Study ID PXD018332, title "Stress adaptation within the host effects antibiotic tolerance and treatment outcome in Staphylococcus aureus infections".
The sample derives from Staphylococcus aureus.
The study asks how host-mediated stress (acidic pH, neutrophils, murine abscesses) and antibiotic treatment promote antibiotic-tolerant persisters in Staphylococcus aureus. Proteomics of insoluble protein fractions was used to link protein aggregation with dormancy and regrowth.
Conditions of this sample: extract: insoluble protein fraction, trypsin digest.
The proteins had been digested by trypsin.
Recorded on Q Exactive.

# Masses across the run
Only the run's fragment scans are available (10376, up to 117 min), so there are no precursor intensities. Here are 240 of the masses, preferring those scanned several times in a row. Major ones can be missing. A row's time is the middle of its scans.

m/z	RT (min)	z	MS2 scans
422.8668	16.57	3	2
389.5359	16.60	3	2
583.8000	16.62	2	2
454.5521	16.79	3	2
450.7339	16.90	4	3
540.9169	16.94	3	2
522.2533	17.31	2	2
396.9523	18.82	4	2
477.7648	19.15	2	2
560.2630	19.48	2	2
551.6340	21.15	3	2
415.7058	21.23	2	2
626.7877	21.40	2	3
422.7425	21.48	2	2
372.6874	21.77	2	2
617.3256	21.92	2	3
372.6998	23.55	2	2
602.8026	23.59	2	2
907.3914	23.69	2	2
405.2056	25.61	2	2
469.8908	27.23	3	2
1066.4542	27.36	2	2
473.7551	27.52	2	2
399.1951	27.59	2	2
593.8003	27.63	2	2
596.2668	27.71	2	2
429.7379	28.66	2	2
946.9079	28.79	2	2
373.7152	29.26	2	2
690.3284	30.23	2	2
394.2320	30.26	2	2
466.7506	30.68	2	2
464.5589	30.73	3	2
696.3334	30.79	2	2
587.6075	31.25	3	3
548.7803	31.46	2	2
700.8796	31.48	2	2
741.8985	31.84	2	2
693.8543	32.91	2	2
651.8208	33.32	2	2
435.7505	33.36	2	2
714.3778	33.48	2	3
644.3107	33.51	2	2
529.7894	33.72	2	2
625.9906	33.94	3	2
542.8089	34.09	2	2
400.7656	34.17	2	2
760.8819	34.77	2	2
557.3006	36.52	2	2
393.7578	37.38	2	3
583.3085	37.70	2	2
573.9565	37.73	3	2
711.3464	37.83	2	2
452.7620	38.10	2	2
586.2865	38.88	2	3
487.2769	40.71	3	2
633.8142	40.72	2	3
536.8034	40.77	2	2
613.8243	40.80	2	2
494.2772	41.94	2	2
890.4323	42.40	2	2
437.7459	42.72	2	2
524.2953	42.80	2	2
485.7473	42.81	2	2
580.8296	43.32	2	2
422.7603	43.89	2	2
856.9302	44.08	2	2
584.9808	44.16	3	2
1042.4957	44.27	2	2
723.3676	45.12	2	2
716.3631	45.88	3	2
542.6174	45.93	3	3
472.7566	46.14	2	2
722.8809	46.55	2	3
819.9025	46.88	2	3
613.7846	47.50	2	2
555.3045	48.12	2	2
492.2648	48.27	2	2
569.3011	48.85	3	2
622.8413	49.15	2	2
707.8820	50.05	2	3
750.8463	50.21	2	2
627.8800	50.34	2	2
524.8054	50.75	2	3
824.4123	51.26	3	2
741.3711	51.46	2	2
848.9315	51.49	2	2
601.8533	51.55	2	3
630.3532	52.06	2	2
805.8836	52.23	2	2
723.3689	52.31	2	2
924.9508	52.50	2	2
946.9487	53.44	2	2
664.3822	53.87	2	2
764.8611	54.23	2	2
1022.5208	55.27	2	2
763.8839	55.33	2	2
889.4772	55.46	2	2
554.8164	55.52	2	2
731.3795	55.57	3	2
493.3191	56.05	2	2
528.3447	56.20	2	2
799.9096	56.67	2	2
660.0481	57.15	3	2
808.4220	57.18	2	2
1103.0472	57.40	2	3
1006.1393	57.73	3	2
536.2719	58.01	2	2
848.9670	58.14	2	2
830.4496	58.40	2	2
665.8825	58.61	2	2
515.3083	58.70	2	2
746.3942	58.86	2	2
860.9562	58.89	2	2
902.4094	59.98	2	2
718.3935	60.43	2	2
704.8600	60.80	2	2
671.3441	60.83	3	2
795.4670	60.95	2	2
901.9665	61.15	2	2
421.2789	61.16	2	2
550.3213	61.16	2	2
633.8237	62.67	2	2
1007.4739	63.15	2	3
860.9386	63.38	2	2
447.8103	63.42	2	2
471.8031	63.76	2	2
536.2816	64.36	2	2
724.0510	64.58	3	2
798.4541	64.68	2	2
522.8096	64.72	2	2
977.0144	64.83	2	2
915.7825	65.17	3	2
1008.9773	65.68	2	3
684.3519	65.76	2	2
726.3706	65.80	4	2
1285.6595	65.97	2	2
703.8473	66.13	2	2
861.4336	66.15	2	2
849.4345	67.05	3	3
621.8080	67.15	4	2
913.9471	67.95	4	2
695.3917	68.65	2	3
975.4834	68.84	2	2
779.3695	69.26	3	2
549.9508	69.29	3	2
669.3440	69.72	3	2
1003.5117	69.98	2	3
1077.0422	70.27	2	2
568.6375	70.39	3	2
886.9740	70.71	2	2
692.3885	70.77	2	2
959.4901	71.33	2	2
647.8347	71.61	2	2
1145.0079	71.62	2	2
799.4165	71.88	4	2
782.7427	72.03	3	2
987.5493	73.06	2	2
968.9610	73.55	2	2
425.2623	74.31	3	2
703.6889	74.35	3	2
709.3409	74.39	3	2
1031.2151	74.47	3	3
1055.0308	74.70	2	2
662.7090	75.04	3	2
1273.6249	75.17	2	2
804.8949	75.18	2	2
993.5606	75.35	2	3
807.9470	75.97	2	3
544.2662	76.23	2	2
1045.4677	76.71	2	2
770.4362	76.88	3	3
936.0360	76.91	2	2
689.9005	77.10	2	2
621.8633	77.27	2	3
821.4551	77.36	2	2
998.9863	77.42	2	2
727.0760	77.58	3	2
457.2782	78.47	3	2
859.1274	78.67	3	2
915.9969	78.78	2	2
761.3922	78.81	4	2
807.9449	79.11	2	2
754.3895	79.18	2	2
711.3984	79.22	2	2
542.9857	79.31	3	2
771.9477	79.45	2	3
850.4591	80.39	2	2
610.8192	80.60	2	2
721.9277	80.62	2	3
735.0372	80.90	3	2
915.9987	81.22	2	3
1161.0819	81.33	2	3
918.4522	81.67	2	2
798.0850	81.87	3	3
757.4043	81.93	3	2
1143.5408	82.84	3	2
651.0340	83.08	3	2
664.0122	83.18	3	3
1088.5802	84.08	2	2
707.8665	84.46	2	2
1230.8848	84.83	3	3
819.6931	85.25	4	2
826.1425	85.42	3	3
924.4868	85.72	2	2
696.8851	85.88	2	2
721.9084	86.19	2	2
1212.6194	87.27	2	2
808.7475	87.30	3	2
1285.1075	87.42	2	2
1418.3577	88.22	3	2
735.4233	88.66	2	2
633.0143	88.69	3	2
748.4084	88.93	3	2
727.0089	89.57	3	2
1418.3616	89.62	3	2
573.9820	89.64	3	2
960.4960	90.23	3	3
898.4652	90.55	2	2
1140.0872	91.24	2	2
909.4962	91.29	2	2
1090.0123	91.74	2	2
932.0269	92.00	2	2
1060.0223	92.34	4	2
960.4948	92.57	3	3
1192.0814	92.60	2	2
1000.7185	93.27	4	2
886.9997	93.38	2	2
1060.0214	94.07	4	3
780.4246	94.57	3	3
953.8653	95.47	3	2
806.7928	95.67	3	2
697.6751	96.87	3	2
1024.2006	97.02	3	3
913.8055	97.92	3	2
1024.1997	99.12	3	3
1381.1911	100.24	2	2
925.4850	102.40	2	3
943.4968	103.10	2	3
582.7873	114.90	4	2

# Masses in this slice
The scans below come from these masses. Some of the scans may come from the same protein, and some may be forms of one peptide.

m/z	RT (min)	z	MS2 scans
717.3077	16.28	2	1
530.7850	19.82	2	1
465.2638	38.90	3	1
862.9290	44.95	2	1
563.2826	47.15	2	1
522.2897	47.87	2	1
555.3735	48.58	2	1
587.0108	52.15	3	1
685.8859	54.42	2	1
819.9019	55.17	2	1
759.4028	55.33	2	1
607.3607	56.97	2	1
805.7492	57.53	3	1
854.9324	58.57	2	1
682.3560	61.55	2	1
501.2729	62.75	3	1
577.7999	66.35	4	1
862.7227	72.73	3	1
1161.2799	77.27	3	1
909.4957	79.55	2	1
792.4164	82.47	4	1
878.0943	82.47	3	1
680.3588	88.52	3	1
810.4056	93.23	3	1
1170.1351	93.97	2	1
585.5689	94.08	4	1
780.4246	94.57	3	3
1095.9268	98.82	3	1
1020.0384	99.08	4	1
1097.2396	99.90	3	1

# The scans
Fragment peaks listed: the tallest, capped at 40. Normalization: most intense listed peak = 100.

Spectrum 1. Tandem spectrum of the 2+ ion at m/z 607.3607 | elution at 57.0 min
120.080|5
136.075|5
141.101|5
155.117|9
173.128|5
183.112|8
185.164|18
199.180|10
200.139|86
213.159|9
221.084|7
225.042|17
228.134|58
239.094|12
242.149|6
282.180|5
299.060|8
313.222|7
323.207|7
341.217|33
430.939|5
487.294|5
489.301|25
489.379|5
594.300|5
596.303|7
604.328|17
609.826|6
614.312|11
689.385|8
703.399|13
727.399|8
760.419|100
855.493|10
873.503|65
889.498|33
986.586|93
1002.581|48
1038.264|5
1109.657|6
Leading candidate: NILLGVDTQLK - 99%
Source protein: Universal stress protein (DQU50_05110, A0AAX2YZX1)
Assigned peaks: 760.419 (y7); 986.586 (y9); 200.139 (a2); 873.503 (y8); 228.134 (b2); 341.217 (b3); 489.301 (y4); 604.328 (y5); 703.399 (y6); 855.493 (y8-18); 323.207 (b3-18); 313.222 (a3); 242.149 (internal-QL)

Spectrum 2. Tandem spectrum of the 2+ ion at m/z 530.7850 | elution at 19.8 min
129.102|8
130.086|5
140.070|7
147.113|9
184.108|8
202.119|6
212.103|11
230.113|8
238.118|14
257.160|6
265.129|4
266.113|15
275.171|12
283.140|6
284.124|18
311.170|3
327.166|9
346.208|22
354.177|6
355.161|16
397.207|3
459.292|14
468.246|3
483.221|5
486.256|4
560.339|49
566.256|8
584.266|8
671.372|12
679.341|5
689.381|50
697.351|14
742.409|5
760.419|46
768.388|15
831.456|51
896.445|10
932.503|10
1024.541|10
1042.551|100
Leading candidate: QTAAETLAQK - 99%
Source protein: Pyruvate dehydrogenase E1 component subunit alpha (pdhA, P60089)
Assigned peaks: 831.456 (y8); 689.381 (y6); 560.339 (y5); 760.419 (y7); 346.208 (y3); 284.124 (b3-17); 355.161 (b4-17); 768.388 (b8-18); 459.292 (y4); 697.351 (b7-18); 275.171 (y2); 671.372 (y6-18); 212.103 (b2-18); 932.503 (y9); 896.445 (b9-18); 147.113 (y1); 584.266 (b6-18); 230.113 (b2); 129.102 (y1-18); 283.140 (b3-18); 257.160 (y2-18); 202.119 (a2); 354.177 (b4-18); 130.086 (y1-17); 483.221 (b5-18); 742.409 (y7-18)

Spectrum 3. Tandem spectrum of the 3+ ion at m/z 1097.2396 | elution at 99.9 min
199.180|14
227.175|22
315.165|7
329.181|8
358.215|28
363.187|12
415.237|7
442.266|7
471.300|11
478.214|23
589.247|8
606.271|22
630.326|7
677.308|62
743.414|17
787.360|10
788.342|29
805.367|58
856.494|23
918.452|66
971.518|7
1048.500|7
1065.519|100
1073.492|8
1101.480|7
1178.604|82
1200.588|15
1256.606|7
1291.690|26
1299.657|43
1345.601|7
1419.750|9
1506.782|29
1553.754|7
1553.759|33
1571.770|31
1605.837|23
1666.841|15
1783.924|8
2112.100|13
Leading candidate: IIMLGSQIDDNVANSIVSQLLFLQAQDSEK - 99%
Source protein: ATP-dependent Clp protease proteolytic subunit (clpP, P63785)
Assigned peaks: 1065.519 (y9); 1178.604 (y10); 918.452 (y8); 677.308 (y6); 805.367 (y7); 1299.657 (b12); 1553.759 (b15-18); 1571.770 (b15); 1506.782 (y13); 788.342 (y7-17); 358.215 (b3); 1291.690 (y11); 856.494 (b8); 1605.837 (y14); 478.214 (y4); 227.175 (b2); 606.271 (y5); 743.414 (b7); 1666.841 (b16-18); 1200.588 (b11); 199.180 (a2); 2112.100 (b20); 363.187 (y3); 471.300 (b4); 787.360 (y7-18); 1419.750 (y12); 1783.924 (b17); 589.247 (y5-17); 329.181 (internal-SQI); 971.518 (b9); 315.165 (internal-NSI); 442.266 (internal-SQLL); 1048.500 (y9-17); 415.237 (internal-IMLG)

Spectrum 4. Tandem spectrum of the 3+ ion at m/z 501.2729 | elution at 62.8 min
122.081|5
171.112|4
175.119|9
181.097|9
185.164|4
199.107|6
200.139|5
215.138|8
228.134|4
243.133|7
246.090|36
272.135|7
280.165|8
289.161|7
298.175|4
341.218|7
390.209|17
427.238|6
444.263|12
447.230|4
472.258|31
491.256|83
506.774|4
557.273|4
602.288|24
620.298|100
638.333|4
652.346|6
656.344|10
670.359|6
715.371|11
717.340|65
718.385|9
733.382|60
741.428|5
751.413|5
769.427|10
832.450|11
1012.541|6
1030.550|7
Leading candidate: MNLIPTVIETTNR - 99%
Source protein: ATP-dependent Clp protease proteolytic subunit (clpP, P63785)
Assigned peaks: 620.298 (y5); 491.256 (y4); 733.382 (y6); 246.090 (b2); 472.258 (b4); 602.288 (y5-18); 390.209 (y3); 444.263 (a4); 715.371 (y6-18); 832.450 (y7); 769.427 (b7); 181.097 (internal-PT-18); 175.119 (y1); 280.165 (internal-PTV-18); 215.138 (internal-IE-28); 272.135 (y2-17); 1030.550 (y9); 341.218 (internal-NLI); 243.133 (internal-IE); 289.161 (y2); 670.359 (b6); 652.346 (b6-18); 199.107 (internal-PT); 1012.541 (y9-18); 751.413 (b7-18); 200.139 (internal-NL-28); 741.428 (a7); 228.134 (internal-NL); 298.175 (internal-PTV); 171.112 (internal-PT-28); 506.774 (y9-18^2)

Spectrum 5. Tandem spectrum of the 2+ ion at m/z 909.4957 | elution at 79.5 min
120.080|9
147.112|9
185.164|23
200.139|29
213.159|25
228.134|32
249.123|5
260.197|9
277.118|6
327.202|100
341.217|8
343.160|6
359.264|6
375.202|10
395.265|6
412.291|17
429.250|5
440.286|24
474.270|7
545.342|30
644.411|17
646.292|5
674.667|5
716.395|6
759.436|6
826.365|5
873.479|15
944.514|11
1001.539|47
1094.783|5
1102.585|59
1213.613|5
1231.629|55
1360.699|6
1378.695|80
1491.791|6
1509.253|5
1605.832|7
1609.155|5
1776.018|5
Leading candidate: VINIFETGANDVWVIK - 99%
Source protein: Ribosome maturation factor RimM (rimM, P66655)
Assigned peaks: 327.202 (b3); 1378.695 (y12); 1102.585 (y10); 1231.629 (y11); 1001.539 (y9); 228.134 (internal-IN); 545.342 (y4); 200.139 (internal-IN-28); 213.159 (b2); 440.286 (b4); 185.164 (a2); 412.291 (a4); 644.411 (y5); 873.479 (y7); 944.514 (y8); 375.202 (internal-NIF); 260.197 (y2); 120.080 (imm F); 147.112 (y1); 341.217 (internal-INI); 1605.832 (y14); 759.436 (y6); 716.395 (b6); 277.118 (internal-FE); 1491.791 (y13); 359.264 (y3); 1213.613 (y11-18); 249.123 (internal-FE-28)

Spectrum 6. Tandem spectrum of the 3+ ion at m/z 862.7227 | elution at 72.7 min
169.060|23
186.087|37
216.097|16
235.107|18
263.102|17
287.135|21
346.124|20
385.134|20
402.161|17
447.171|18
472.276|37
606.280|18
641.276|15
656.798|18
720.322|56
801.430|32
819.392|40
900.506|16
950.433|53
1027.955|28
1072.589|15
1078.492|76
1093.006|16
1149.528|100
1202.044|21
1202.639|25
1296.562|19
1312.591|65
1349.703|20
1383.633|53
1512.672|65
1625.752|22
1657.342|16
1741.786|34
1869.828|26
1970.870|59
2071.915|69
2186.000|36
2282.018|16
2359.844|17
Leading candidate: ANTDLTTEDLEAYAQMVNHMYR - 99%
Source protein: Heptaprenylglyceryl phosphate synthase (pcrB, Q931N1)
Assigned peaks: 1149.528 (y9); 1078.492 (y8); 2071.915 (y17); 1312.591 (y10); 1512.672 (y12); 1970.870 (y16); 720.322 (y5); 950.433 (y7); 1383.633 (y11); 819.392 (y6); 186.087 (b2); 1027.955 (y17-17^2); 1869.828 (y15); 169.060 (b2-17); 1625.752 (y13); 287.135 (b3); 346.124 (internal-TED); 385.134 (b4-17); 447.171 (internal-TTED); 235.107 (internal-AY); 606.280 (y4); 656.798 (y10^2); 402.161 (b4); 1093.006 (y18^2); 2282.018 (y19-18); 216.097 (internal-NT)

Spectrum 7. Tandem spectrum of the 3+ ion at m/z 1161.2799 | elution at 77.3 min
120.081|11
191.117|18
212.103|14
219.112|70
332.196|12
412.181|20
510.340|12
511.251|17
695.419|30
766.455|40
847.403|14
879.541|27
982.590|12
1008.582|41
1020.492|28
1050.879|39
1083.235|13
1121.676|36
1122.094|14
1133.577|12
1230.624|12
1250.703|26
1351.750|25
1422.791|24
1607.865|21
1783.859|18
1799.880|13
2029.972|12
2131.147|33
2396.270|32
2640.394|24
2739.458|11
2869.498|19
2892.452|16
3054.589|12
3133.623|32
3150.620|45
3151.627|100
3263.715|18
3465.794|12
Leading candidate: FALPNAEVMIHQPLGGAQGQATEIEIAANHILK - 99%
Source protein: ATP-dependent Clp protease proteolytic subunit (clpP, P63785)
Assigned peaks: 3151.627 (y30 M+1); 219.112 (b2); 3150.620 (y30); 1008.582 (y9); 766.455 (y7); 1050.879 (y30^3); 1121.676 (y10); 2131.147 (y21); 3133.623 (y30-17); 2396.270 (y23); 695.419 (y6); 879.541 (y8); 1250.703 (y11); 1351.750 (y12); 2640.394 (y25); 1422.791 (y13); 1607.865 (y15); 412.181 (internal-PNAE); 191.117 (a2); 3263.715 (y31); 511.251 (internal-PNAEV); 212.103 (internal-PN); 332.196 (b3); 510.340 (y4); 120.081 (imm F); 2739.458 (y26)

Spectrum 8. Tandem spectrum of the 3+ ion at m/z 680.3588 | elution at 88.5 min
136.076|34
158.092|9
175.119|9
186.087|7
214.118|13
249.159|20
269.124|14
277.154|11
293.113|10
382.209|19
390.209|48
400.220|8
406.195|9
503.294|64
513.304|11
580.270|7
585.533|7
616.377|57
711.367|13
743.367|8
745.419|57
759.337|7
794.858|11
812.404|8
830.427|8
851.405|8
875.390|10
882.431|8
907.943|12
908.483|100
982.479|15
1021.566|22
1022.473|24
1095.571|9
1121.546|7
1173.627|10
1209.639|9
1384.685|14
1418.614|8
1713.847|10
Leading candidate: NATLLSETSTIYELITNR - 99%
Source protein: 2-succinyl-5-enolpyruvyl-6-hydroxy-3-cyclohexene-1-carboxylate synthase (menD, Q99V50)
Assigned peaks: 908.483 (y7); 503.294 (y4); 616.377 (y5); 745.419 (y6); 390.209 (y3); 136.076 (imm Y); 1021.566 (y8); 249.159 (internal-IY-28); 382.209 (b4-18); 269.124 (b3-18); 711.367 (b7-18); 513.304 (b5); 277.154 (internal-IY); 293.113 (internal-YE); 158.092 (a2); 1209.639 (y10); 175.119 (y1); 406.195 (internal-IYE); 400.220 (b4); 830.427 (b8); 186.087 (b2)

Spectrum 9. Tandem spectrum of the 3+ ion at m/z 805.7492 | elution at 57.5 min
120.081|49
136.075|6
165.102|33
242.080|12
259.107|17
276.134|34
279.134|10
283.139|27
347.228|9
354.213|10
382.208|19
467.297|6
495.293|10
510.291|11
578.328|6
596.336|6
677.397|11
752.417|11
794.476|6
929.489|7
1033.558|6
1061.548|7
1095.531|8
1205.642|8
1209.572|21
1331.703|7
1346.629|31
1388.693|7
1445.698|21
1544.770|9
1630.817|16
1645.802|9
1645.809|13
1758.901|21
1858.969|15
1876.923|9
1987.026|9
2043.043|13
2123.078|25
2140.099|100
Leading candidate: FQPGQVLTVVHNNNDLEYTVK - 99%
Source protein: Ribosome maturation factor RimM (rimM, P66655)
Assigned peaks: 2140.099 (y19); 120.081 (imm F); 276.134 (b2); 1346.629 (y11); 283.139 (internal-QPG); 2123.078 (y19-17); 1445.698 (y12); 1758.901 (y15); 1209.572 (y10); 382.208 (internal-PGQV); 259.107 (b2-17); 1645.809 (y14); 2043.043 (y18); 752.417 (y6); 510.291 (y4); 495.293 (internal-PGQVL); 347.228 (y3); 1544.770 (y13); 1095.531 (y9); 1061.548 (y19-18^2); 929.489 (y16^2); 136.075 (imm Y); 596.336 (internal-PGQVLT)

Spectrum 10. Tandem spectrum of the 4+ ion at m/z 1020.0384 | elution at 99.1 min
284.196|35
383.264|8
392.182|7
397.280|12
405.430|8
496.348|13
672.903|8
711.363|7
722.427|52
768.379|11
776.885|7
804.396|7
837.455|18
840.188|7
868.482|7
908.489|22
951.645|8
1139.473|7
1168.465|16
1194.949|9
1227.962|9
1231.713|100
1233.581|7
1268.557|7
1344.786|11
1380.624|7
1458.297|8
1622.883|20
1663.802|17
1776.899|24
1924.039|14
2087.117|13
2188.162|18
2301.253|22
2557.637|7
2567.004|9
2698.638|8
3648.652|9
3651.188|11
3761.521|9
Leading candidate: GLIIVGDMQHQEVDQILTYSTIYDLPILADPLSHLR - 90%
Source protein: 2-succinyl-5-enolpyruvyl-6-hydroxy-3-cyclohexene-1-carboxylate synthase (menD, Q99V50)
Assigned peaks: 1231.713 (y11); 722.427 (y6); 284.196 (b3); 1776.899 (b16); 2301.253 (y20); 908.489 (y8); 1622.883 (y14); 837.455 (y7); 2188.162 (y19); 1663.802 (b15); 1924.039 (y17); 2087.117 (y18); 496.348 (b5); 397.280 (b4); 768.379 (b14^2); 1344.786 (y12); 383.264 (internal-IIVG); 672.903 (y12^2); 868.482 (y15^2); 392.182 (internal-IYD)

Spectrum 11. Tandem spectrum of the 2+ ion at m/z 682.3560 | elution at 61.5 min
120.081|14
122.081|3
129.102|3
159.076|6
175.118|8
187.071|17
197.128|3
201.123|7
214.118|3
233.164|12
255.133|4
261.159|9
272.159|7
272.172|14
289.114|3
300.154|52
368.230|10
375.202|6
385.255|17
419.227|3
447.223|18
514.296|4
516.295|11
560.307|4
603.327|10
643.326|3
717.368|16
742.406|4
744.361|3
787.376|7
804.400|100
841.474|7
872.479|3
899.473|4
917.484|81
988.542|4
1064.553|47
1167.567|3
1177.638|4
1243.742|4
Leading candidate: DALFISNSMPIR - 99%
Source protein: 2-succinyl-5-enolpyruvyl-6-hydroxy-3-cyclohexene-1-carboxylate synthase (menD, Q99V50)
Assigned peaks: 804.400 (y7); 917.484 (y8); 300.154 (b3); 1064.553 (y9); 447.223 (b4); 385.255 (y3); 187.071 (b2); 717.368 (y6); 120.081 (imm F); 233.164 (internal-LF-28); 516.295 (y4); 368.230 (y3-17); 603.327 (y5); 261.159 (internal-LF); 175.118 (y1); 201.123 (internal-IS); 787.376 (y7-17); 272.159 (a3); 159.076 (a2); 899.473 (y8-18); 1177.638 (y10); 560.307 (b5); 289.114 (internal-SNS); 419.227 (a4); 744.361 (b7-17)

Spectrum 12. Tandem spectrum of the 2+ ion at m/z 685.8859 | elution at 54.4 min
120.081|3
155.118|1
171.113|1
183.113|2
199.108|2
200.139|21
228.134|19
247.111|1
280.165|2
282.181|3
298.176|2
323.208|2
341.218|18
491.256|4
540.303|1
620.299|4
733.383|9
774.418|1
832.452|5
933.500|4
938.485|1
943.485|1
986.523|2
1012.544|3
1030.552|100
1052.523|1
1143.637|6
Against scan 4, the neutral mass is about 131.04 Da lighter. Recurring here: scan 4's y4, y5, y6, y7 and y9. Moved by the same mass: that scan's b4 to 341.218 (b3 here).
Leading candidate: NLIPTVIETTNR - 99%
Source protein: ATP-dependent Clp protease proteolytic subunit (clpP, P63785)
Assigned peaks: 1030.552 (y9); 200.139 (a2); 228.134 (b2); 341.218 (b3); 733.383 (y6); 1143.637 (y10); 832.452 (y7); 933.500 (y8); 491.256 (y4); 620.299 (y5); 1012.544 (y9-18); 298.176 (internal-PTV); 323.208 (b3-18); 280.165 (internal-PTV-18); 199.108 (internal-PT); 171.113 (internal-PT-28); 540.303 (internal-PTVIE)

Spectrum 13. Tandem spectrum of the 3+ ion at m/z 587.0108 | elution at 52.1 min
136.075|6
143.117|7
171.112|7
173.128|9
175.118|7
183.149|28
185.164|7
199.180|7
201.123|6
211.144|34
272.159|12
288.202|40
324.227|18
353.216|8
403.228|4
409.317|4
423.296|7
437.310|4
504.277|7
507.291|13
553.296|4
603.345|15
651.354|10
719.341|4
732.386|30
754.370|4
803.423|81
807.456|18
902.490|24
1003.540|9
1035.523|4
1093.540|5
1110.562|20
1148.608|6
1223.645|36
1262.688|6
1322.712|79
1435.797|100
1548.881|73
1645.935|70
Leading candidate: IPLIVLTSDRPHELR - 99%
Source protein: 2-succinyl-5-enolpyruvyl-6-hydroxy-3-cyclohexene-1-carboxylate synthase (menD, Q99V50)
Assigned peaks: 1435.797 (y12); 1322.712 (y11); 1548.881 (y13); 1645.935 (y14); 288.202 (y2); 1223.645 (y10); 211.144 (b2); 183.149 (a2); 1110.562 (y9); 324.227 (b3); 807.456 (y6); 651.354 (y5); 175.118 (y1); 423.296 (internal-PLIV); 1093.540 (y9-17); 437.310 (b4); 409.317 (a4)

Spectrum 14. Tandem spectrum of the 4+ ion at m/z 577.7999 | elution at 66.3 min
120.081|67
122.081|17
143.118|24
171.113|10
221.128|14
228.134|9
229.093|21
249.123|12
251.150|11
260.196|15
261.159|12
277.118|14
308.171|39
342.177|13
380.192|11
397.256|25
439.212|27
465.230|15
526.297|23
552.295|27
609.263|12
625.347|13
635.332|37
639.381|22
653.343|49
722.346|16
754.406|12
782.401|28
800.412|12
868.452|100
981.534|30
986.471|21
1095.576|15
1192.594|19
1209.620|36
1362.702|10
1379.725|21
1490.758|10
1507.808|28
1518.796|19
Leading candidate: GLHMLTFEGINNINDIEHLK - 99%
Source protein: Ribosome maturation factor RimM (rimM, P66655)
Assigned peaks: 868.452 (y7); 120.081 (imm F); 653.343 (b6); 308.171 (b3); 635.332 (b6-18); 1209.620 (y10); 981.534 (y8); 782.401 (b7-18); 552.295 (b5); 439.212 (b4); 397.256 (y3); 143.118 (a2); 526.297 (y4); 639.381 (y5); 986.471 (b9); 1379.725 (y12); 229.093 (internal-NN); 1192.594 (y10-17); 260.196 (y2); 1095.576 (y9); 465.230 (b8^2); 277.118 (internal-FE); 221.128 (internal-TF-28); 625.347 (a6); 342.177 (internal-INN); 800.412 (b7); 249.123 (internal-TF); 754.406 (y6); 380.192 (internal-IEH); 251.150 (internal-LH); 1490.758 (y13-18); 1362.702 (y12-17); 171.113 (b2); 228.134 (internal-IN)

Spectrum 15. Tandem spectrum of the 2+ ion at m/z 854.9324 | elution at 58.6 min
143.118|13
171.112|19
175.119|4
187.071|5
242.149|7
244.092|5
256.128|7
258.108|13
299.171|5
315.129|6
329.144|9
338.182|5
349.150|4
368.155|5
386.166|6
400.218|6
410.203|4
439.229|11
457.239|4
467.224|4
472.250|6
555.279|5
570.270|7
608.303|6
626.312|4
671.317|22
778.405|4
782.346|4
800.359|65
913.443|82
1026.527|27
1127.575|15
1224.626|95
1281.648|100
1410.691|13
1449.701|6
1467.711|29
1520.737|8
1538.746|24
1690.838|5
Leading candidate: AVAGEGPTLIETMTYR - 99%
Source protein: Pyruvate dehydrogenase E1 component subunit alpha (pdhA, P60089)
Assigned peaks: 1281.648 (y11); 1224.626 (y10); 913.443 (y7); 800.359 (y6); 1467.711 (y13); 1026.527 (y8); 1538.746 (y14); 671.317 (y5); 171.112 (b2); 1127.575 (y9); 143.118 (a2); 1410.691 (y12); 258.108 (internal-AGE); 439.229 (y3); 1520.737 (y14-18); 570.270 (y4); 256.128 (internal-GPT); 242.149 (b3); 1449.701 (y13-18); 315.129 (internal-AGEG); 299.171 (b4); 187.071 (internal-GE); 338.182 (y2); 244.092 (internal-GEG); 467.224 (b6-18); 175.119 (y1); 782.346 (y6-18); 410.203 (b5-18); 778.405 (b9-18)

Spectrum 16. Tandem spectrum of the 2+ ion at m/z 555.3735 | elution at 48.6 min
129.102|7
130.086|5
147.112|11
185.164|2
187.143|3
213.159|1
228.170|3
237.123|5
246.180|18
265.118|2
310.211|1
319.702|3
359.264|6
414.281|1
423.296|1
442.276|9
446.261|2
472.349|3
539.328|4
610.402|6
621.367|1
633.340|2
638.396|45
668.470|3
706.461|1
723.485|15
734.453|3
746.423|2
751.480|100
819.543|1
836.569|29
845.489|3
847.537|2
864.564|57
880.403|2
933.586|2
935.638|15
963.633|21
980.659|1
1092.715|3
Leading candidate: RATIPVLIVK - 99%
Source protein: Universal stress protein (DQU50_05110, A0AAX2YZX1)
Assigned peaks: 751.480 (b7); 864.564 (b8); 638.396 (b6); 836.569 (a8); 963.633 (b9); 246.180 (y2); 723.485 (a7); 935.638 (a9); 147.112 (y1); 442.276 (b4); 129.102 (y1-18); 610.402 (a6); 359.264 (y3); 130.086 (y1-17); 539.328 (b5); 734.453 (b7-17); 472.349 (y4); 668.470 (y6); 228.170 (y2-18); 319.702 (b6^2); 185.164 (internal-VL-28); 847.537 (b8-17); 414.281 (a4); 621.367 (b6-17); 213.159 (internal-VL); 310.211 (internal-IPV); 423.296 (internal-IPVL)

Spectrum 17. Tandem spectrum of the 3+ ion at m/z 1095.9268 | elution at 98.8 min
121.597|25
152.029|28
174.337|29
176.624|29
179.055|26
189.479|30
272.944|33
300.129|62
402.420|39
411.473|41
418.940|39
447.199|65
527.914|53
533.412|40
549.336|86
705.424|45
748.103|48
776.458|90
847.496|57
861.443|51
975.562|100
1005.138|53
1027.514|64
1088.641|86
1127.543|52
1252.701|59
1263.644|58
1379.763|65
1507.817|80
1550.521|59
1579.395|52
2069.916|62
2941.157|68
Leading candidate: GNQFPEGVNALSPQIIIGAQYIQAAGVAFALK - 90%
Source protein: Pyruvate dehydrogenase E1 component subunit alpha (pdhA, P60089)
Assigned peaks: 975.562 (y10); 776.458 (y8); 1088.641 (y11); 549.336 (y5); 1507.817 (y15); 1379.763 (y13); 447.199 (b4); 300.129 (b3); 847.496 (y9); 1127.543 (b11); 705.424 (y7)

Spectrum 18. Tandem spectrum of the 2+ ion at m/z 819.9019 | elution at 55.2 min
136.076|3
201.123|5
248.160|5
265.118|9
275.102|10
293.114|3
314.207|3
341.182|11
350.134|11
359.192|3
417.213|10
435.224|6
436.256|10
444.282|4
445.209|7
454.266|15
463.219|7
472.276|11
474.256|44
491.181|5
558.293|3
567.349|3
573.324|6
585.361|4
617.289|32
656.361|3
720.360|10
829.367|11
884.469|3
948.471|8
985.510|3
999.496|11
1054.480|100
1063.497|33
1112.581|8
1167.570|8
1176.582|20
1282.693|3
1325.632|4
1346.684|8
Leading candidate: EYGLIDEVM[Oxidation]VPETK - 99%
Source protein: ATP-dependent Clp protease proteolytic subunit (clpP, P63785)
Assigned peaks: 474.256 (y4); 1063.497 (y9); 1176.582 (y10); 999.496 (y9-64); 350.134 (b3); 275.102 (b2-18); 720.360 (y6); 265.118 (a2); 1346.684 (y12); 948.471 (y8); 1112.581 (y10-64); 445.209 (b4-18); 463.219 (b4); 573.324 (y5); 435.224 (a4); 248.160 (y2); 491.181 (internal-DEVM[Oxidation]); 656.361 (y6-64); 558.293 (b5-18); 359.192 (y3-18); 136.076 (imm Y); 1282.693 (y12-64); 293.114 (b2); 884.469 (y8-64)

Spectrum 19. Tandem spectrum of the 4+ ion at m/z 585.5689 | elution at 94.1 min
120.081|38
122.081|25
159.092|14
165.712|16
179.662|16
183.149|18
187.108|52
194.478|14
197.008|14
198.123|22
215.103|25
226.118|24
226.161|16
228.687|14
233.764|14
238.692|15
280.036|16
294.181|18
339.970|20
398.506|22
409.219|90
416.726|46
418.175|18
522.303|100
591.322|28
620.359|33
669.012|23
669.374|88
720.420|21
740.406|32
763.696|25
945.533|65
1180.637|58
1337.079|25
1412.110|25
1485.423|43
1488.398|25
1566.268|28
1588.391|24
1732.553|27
Leading candidate: DVPQIIWHGLPLTEAFLFSR - 90%
Source protein: Pyruvate dehydrogenase E1 component subunit alpha (pdhA, P60089)
Assigned peaks: 522.303 (y4); 409.219 (y3); 669.374 (y5); 1180.637 (y10); 187.108 (a2); 120.081 (imm F); 740.406 (y6); 215.103 (b2); 226.118 (internal-PQ); 198.123 (internal-PQ-28); 159.092 (imm W)

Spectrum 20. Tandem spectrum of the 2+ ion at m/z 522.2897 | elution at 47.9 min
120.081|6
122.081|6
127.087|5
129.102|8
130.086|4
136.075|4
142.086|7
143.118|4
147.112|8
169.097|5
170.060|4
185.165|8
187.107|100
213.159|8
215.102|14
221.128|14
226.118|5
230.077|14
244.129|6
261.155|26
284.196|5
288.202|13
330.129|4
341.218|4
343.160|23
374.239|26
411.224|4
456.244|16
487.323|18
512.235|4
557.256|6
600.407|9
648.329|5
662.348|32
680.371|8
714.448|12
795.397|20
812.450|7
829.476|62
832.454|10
Leading candidate: DVDNLLLNK - 99%
Source protein: 2-succinyl-5-enolpyruvyl-6-hydroxy-3-cyclohexene-1-carboxylate synthase (menD, Q99V50)
Assigned peaks: 187.107 (a2); 829.476 (y7); 374.239 (y3); 261.155 (y2); 343.160 (internal-DNL); 487.323 (y4); 456.244 (internal-DNLL); 230.077 (internal-DN); 215.102 (b2); 714.448 (y6); 600.407 (y5); 129.102 (y1-18); 147.112 (y1); 812.450 (y7-17); 557.256 (b5); 244.129 (y2-17); 330.129 (b3); 341.218 (internal-NLL); 130.086 (y1-17)

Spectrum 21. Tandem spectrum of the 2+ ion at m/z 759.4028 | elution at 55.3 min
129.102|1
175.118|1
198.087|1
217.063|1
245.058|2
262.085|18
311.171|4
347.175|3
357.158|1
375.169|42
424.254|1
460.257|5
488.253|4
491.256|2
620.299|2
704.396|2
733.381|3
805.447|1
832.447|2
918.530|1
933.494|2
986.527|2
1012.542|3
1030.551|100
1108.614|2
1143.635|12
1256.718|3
Relative to scan 4, the neutral mass is about 15.99 Da heavier. The peaks in common include that scan's y1, y4, y5, y6, y7 and y9. Shifted by that mass: that scan's b2 to 262.085, b4 to 488.253.
Leading candidate: M[Oxidation]NLIPTVIETTNR - 99%
Source protein: ATP-dependent Clp protease proteolytic subunit (clpP, P63785)
Assigned peaks: 1030.551 (y9); 375.169 (b3); 262.085 (b2); 1143.635 (y10); 460.257 (a4); 488.253 (b4); 311.171 (b3-64); 1012.542 (y9-18); 733.381 (y6); 1256.718 (y11); 347.175 (a3); 933.494 (y8); 832.447 (y7); 491.256 (y4); 620.299 (y5); 245.058 (b2-17); 198.087 (b2-64); 424.254 (b4-64); 357.158 (b3-18); 175.118 (y1)

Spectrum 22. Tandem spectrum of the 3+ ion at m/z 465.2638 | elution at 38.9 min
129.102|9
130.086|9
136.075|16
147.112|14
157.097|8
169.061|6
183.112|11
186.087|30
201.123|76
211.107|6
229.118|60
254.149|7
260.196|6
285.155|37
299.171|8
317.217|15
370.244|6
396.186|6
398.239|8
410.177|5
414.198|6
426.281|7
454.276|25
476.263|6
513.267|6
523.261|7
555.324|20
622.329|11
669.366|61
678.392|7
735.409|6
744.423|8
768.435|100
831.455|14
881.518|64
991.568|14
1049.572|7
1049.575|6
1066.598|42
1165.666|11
Leading candidate: VEVGQIVNTHGIK - 99%
Source protein: Ribosome maturation factor RimM (rimM, P66655)
Assigned peaks: 768.435 (y7); 201.123 (a2); 881.518 (y8); 669.366 (y6); 229.118 (b2); 1066.598 (y10); 285.155 (internal-VGQ); 186.087 (internal-GQ); 454.276 (y4); 555.324 (y5); 317.217 (y3); 147.112 (y1); 991.568 (y9-18); 1165.666 (y11); 129.102 (y1-18); 130.086 (y1-17); 157.097 (internal-VG); 299.171 (internal-GQI); 398.239 (internal-VGQI); 1049.575 (y10-17); 513.267 (b5); 211.107 (b2-18); 260.196 (y2); 414.198 (internal-EVGQ); 410.177 (internal-NTHG)

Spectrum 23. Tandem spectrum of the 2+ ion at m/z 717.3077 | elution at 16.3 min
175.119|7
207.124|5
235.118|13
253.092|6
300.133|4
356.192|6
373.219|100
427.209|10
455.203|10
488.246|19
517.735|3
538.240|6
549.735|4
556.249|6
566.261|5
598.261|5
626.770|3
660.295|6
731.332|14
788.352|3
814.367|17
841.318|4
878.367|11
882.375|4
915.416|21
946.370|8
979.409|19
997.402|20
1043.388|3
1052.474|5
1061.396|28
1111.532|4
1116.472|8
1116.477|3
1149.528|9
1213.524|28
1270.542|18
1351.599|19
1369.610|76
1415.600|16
Leading candidate: YGPHTM[Oxidation]AGDDPTR - 99%
Source protein: Pyruvate dehydrogenase E1 component subunit alpha (pdhA, P60089)
Assigned peaks: 373.219 (y3); 1061.396 (b10); 1213.524 (y11); 915.416 (y9-64); 997.402 (b10-64); 979.409 (y9); 488.246 (y4); 1270.542 (y12); 814.367 (y8-64); 731.332 (y7); 235.118 (internal-PH); 878.367 (y8); 427.209 (a4); 455.203 (b4); 1149.528 (y11-64); 1116.472 (y10); 946.370 (b9); 175.119 (y1); 556.249 (b5); 660.295 (y6); 538.240 (b5-18); 356.192 (y3-17); 598.261 (y11-18^2); 207.124 (internal-PH-28); 1052.474 (y10-64); 882.375 (b9-64); 549.735 (y10-18^2); 300.133 (b3-18); 1043.388 (b10-18); 626.770 (y12-18^2)

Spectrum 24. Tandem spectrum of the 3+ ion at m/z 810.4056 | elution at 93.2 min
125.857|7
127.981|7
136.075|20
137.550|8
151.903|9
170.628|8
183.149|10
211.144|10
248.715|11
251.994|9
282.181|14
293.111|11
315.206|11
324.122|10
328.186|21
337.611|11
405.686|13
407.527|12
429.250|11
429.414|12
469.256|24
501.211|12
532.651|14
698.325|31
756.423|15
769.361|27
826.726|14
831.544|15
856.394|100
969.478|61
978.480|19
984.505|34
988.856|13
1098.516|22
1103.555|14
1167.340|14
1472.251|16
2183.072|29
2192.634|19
Leading candidate: IDVFPIAPDISYEISANDFFR - 90%
Source protein: 2-succinyl-5-enolpyruvyl-6-hydroxy-3-cyclohexene-1-carboxylate synthase (menD, Q99V50)
Assigned peaks: 856.394 (y7); 969.478 (y8); 698.325 (y5); 2183.072 (y19-18); 769.361 (y6); 469.256 (y3); 1098.516 (y9); 328.186 (b3); 136.075 (imm Y); 756.423 (b7); 282.181 (internal-PIA); 293.111 (internal-YE); 429.250 (internal-FPIA); 211.144 (internal-PI); 183.149 (internal-PI-28)

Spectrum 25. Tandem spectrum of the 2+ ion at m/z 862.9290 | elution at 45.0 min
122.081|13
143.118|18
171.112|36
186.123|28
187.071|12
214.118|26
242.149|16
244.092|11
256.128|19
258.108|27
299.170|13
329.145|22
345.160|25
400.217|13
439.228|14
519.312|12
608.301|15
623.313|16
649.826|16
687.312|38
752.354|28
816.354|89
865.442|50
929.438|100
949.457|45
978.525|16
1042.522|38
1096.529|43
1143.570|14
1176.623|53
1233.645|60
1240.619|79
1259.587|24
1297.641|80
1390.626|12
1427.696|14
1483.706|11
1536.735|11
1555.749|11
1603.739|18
Relative to scan 15, the neutral mass is about 15.99 Da heavier. Recurring here: scan 15's b2, b3, b4 and y3. Shifted by that mass: that scan's y5 to 687.312, y6 to 816.354, y7 to 929.438, y8 to 1042.522, y9 to 1143.570.
Leading candidate: AVAGEGPTLIETM[Oxidation]TYR - 99%
Source protein: Pyruvate dehydrogenase E1 component subunit alpha (pdhA, P60089)
Assigned peaks: 929.438 (y7); 816.354 (y6); 1297.641 (y11); 1240.619 (y10); 1233.645 (y11-64); 1176.623 (y10-64); 865.442 (y7-64); 1042.522 (y8); 687.312 (y5); 171.112 (b2); 752.354 (y6-64); 258.108 (internal-AGE); 256.128 (internal-GPT); 143.118 (a2); 242.149 (b3); 978.525 (y8-64); 623.313 (y5-64); 439.228 (y3); 1143.570 (y9); 299.170 (b4); 187.071 (internal-GE); 244.092 (internal-GEG); 1483.706 (y13); 1536.735 (y14-18)

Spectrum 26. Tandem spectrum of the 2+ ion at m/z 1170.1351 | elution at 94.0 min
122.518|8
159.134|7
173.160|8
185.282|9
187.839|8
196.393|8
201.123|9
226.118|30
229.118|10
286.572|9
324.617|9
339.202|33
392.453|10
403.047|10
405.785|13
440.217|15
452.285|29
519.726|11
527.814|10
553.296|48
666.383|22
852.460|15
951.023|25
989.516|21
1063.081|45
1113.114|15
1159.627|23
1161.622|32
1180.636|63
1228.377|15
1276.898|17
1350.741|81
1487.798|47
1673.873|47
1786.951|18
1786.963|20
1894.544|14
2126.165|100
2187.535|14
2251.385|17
Leading candidate: DVPQIIWHGLPLTEAFLFSR - 90%
Source protein: Pyruvate dehydrogenase E1 component subunit alpha (pdhA, P60089)
Assigned peaks: 1350.741 (y12); 1180.636 (y10); 553.296 (b5); 1487.798 (y13); 1673.873 (y14); 1063.081 (y18^2); 339.202 (internal-PQI); 1161.622 (parent-17^2); 226.118 (internal-PQ); 452.285 (internal-PQII); 1159.627 (b10); 666.383 (b6); 989.516 (b8); 1786.963 (y15); 440.217 (b4); 852.460 (b7)

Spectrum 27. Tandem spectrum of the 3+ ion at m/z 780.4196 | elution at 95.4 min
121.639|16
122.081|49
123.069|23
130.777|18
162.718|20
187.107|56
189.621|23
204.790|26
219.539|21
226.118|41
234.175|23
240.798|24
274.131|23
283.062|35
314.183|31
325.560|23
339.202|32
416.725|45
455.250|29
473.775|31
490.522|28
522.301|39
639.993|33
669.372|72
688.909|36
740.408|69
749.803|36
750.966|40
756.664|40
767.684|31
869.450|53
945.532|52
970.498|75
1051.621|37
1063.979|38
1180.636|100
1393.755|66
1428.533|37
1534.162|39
The same neutral mass as scan 19, at another charge. Recurring here: that scan's y4, y5, y6 and y10.
Leading candidate: DVPQIIWHGLPLTEAFLFSR - 90%
Source protein: Pyruvate dehydrogenase E1 component subunit alpha (pdhA, P60089)
Assigned peaks: 1180.636 (y10); 970.498 (y8); 669.372 (y5); 740.408 (y6); 187.107 (a2); 869.450 (y7); 522.301 (y4); 339.202 (internal-PQI)

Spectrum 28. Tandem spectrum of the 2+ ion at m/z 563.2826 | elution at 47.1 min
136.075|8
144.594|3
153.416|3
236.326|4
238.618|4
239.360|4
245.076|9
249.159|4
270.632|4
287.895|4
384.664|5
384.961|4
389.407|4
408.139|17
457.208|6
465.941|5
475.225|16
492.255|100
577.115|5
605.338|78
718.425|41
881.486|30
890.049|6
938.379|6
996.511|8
Leading candidate: EDYILPGYR - 99%
Source protein: Pyruvate dehydrogenase E1 component subunit alpha (pdhA, P60089)
Assigned peaks: 492.255 (y4); 605.338 (y5); 718.425 (y6); 881.486 (y7); 408.139 (b3); 475.225 (y4-17); 245.076 (b2); 996.511 (y8); 136.075 (imm Y)

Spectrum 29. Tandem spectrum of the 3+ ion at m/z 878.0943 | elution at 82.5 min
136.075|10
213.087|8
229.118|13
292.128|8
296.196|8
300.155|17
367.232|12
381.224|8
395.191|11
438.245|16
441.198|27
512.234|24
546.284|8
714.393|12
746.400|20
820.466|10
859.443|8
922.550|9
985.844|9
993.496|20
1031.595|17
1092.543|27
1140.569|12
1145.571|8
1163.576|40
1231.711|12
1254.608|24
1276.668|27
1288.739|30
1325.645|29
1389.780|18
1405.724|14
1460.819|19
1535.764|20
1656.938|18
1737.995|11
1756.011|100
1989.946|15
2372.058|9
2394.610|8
Leading candidate: ETIDAIYYQMQIASQYLYGPHK - 90%
Source protein: 2-succinyl-5-enolpyruvyl-6-hydroxy-3-cyclohexene-1-carboxylate synthase (menD, Q99V50) (or a close relative)
Assigned peaks: 1163.576 (y10); 441.198 (b4-18); 1092.543 (y9); 1276.668 (y11); 512.234 (b5-18); 1535.764 (y13); 300.155 (internal-IDA); 438.245 (y4); 1989.946 (y16); 714.393 (y6); 136.075 (imm Y); 1145.571 (y10-18); 213.087 (b2-18); 381.224 (y3)
Probable co-eluting peptide: VPVATGSLTELTVVLEK, charge 2, m/z 878.51; its peaks: 296.196 (b3); 367.232 (b4); 1031.595 (y9); 1231.711 (y11); 1288.739 (y12); 1389.780 (y13); 1460.819 (y14); 1656.938 (y16)

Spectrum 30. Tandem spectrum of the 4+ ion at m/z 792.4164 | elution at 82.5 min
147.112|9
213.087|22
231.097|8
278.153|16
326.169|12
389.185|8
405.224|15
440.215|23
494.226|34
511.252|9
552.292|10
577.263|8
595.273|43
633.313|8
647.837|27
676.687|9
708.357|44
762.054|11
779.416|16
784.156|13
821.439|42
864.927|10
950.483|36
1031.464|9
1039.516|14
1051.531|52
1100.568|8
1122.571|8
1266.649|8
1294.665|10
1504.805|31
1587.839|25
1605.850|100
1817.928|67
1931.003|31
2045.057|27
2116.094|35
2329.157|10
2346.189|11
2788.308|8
Leading candidate: GPIHFNLPFRDPLTPDLNATELLTSEMK - 90%
Source protein: 2-succinyl-5-enolpyruvyl-6-hydroxy-3-cyclohexene-1-carboxylate synthase (menD, Q99V50)
Assigned peaks: 1605.850 (b14); 1817.928 (b16); 1051.531 (y9); 708.357 (y6); 595.273 (y5); 821.439 (y7); 950.483 (y8); 2116.094 (b19); 494.226 (y4); 1931.003 (b17); 1504.805 (b13); 2045.057 (b18); 647.837 (b11^2); 1587.839 (b14-18); 440.215 (internal-PDLN); 213.087 (internal-DP); 779.416 (b7); 278.153 (y2); 405.224 (b4); 326.169 (internal-DPL); 2346.189 (b21); 552.292 (b5); 1294.665 (b11); 2329.157 (b21-17); 147.112 (y1); 511.252 (internal-PDLNA); 231.097 (internal-TE); 577.263 (y5-18); 1122.571 (y10); 389.185 (y3-18); 1100.568 (b20-17^2)

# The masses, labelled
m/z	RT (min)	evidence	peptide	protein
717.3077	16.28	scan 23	YGPHTM[Oxidation]AGDDPTR	pdhA
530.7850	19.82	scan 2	QTAAETLAQK	pdhA
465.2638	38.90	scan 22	VEVGQIVNTHGIK	rimM
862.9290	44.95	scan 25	AVAGEGPTLIETM[Oxidation]TYR	pdhA
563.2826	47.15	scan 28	EDYILPGYR	pdhA
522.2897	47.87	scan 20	DVDNLLLNK	menD
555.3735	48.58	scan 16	RATIPVLIVK	Universal stress protein (A0AAX2YZX1)
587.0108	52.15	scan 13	IPLIVLTSDRPHELR	menD
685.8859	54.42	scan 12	NLIPTVIETTNR	clpP
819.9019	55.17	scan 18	EYGLIDEVM[Oxidation]VPETK	clpP
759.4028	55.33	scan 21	M[Oxidation]NLIPTVIETTNR	clpP
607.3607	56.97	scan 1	NILLGVDTQLK	Universal stress protein (A0AAX2YZX1)
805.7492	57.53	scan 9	FQPGQVLTVVHNNNDLEYTVK	rimM
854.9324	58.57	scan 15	AVAGEGPTLIETMTYR	pdhA
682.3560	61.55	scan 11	DALFISNSMPIR	menD
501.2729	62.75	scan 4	MNLIPTVIETTNR	clpP
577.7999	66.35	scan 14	GLHMLTFEGINNINDIEHLK	rimM
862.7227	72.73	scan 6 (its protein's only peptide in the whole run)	ANTDLTTEDLEAYAQMVNHMYR	pcrB (rests on one peptide)
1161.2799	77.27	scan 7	FALPNAEVMIHQPLGGAQGQATEIEIAANHILK	clpP
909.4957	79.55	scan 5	VINIFETGANDVWVIK	rimM
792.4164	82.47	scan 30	GPIHFNLPFRDPLTPDLNATELLTSEMK	menD
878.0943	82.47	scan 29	ETIDAIYYQMQIASQYLYGPHK	menD (or a close relative)
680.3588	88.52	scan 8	NATLLSETSTIYELITNR	menD
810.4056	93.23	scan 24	IDVFPIAPDISYEISANDFFR	menD
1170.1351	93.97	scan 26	DVPQIIWHGLPLTEAFLFSR	pdhA
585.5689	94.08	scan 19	DVPQIIWHGLPLTEAFLFSR	pdhA
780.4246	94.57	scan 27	DVPQIIWHGLPLTEAFLFSR	pdhA
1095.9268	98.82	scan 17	GNQFPEGVNALSPQIIIGAQYIQAAGVAFALK	pdhA
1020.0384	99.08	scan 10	GLIIVGDMQHQEVDQILTYSTIYDLPILADPLSHLR	menD
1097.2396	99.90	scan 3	IIMLGSQIDDNVANSIVSQLLFLQAQDSEK	clpP

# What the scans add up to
- Scans 1 and 16: 2 peptides of Universal stress protein (DQU50_05110, A0AAX2YZX1). These scans cover residues 4-14 and 128-137 of its 137 residues.
- Scans 2, 15, 17, 19, 23, 25, 26, 27 and 28: 6 peptides of Pyruvate dehydrogenase E1 component subunit alpha (pdhA, P60089). These scans cover residues 97-125, 130-161, 215-224 and 254-282 of its 370 residues.
- Scans 3, 4, 7, 12, 18 and 21: 5 peptides of ATP-dependent Clp protease proteolytic subunit (clpP, P63785). These scans cover residues 1-13, 29-58, 113-145 and 182-195 of its 195 residues.
- Scans 5, 9, 14 and 22: 4 peptides of Ribosome maturation factor RimM (rimM, P66655). These scans cover residues 3-15, 31-51, 58-77 and 118-133 of its 167 residues.
- Scans 8, 10, 11, 13, 20, 24, 29 and 30: 8 peptides of 2-succinyl-5-enolpyruvyl-6-hydroxy-3-cyclohexene-1-carboxylate synthase (menD, Q99V50). These scans cover residues 99-113, 145-194, 217-252, 310-330, 383-403 and 518-535 of its 557 residues. 1 of the peptides could also come from a close relative.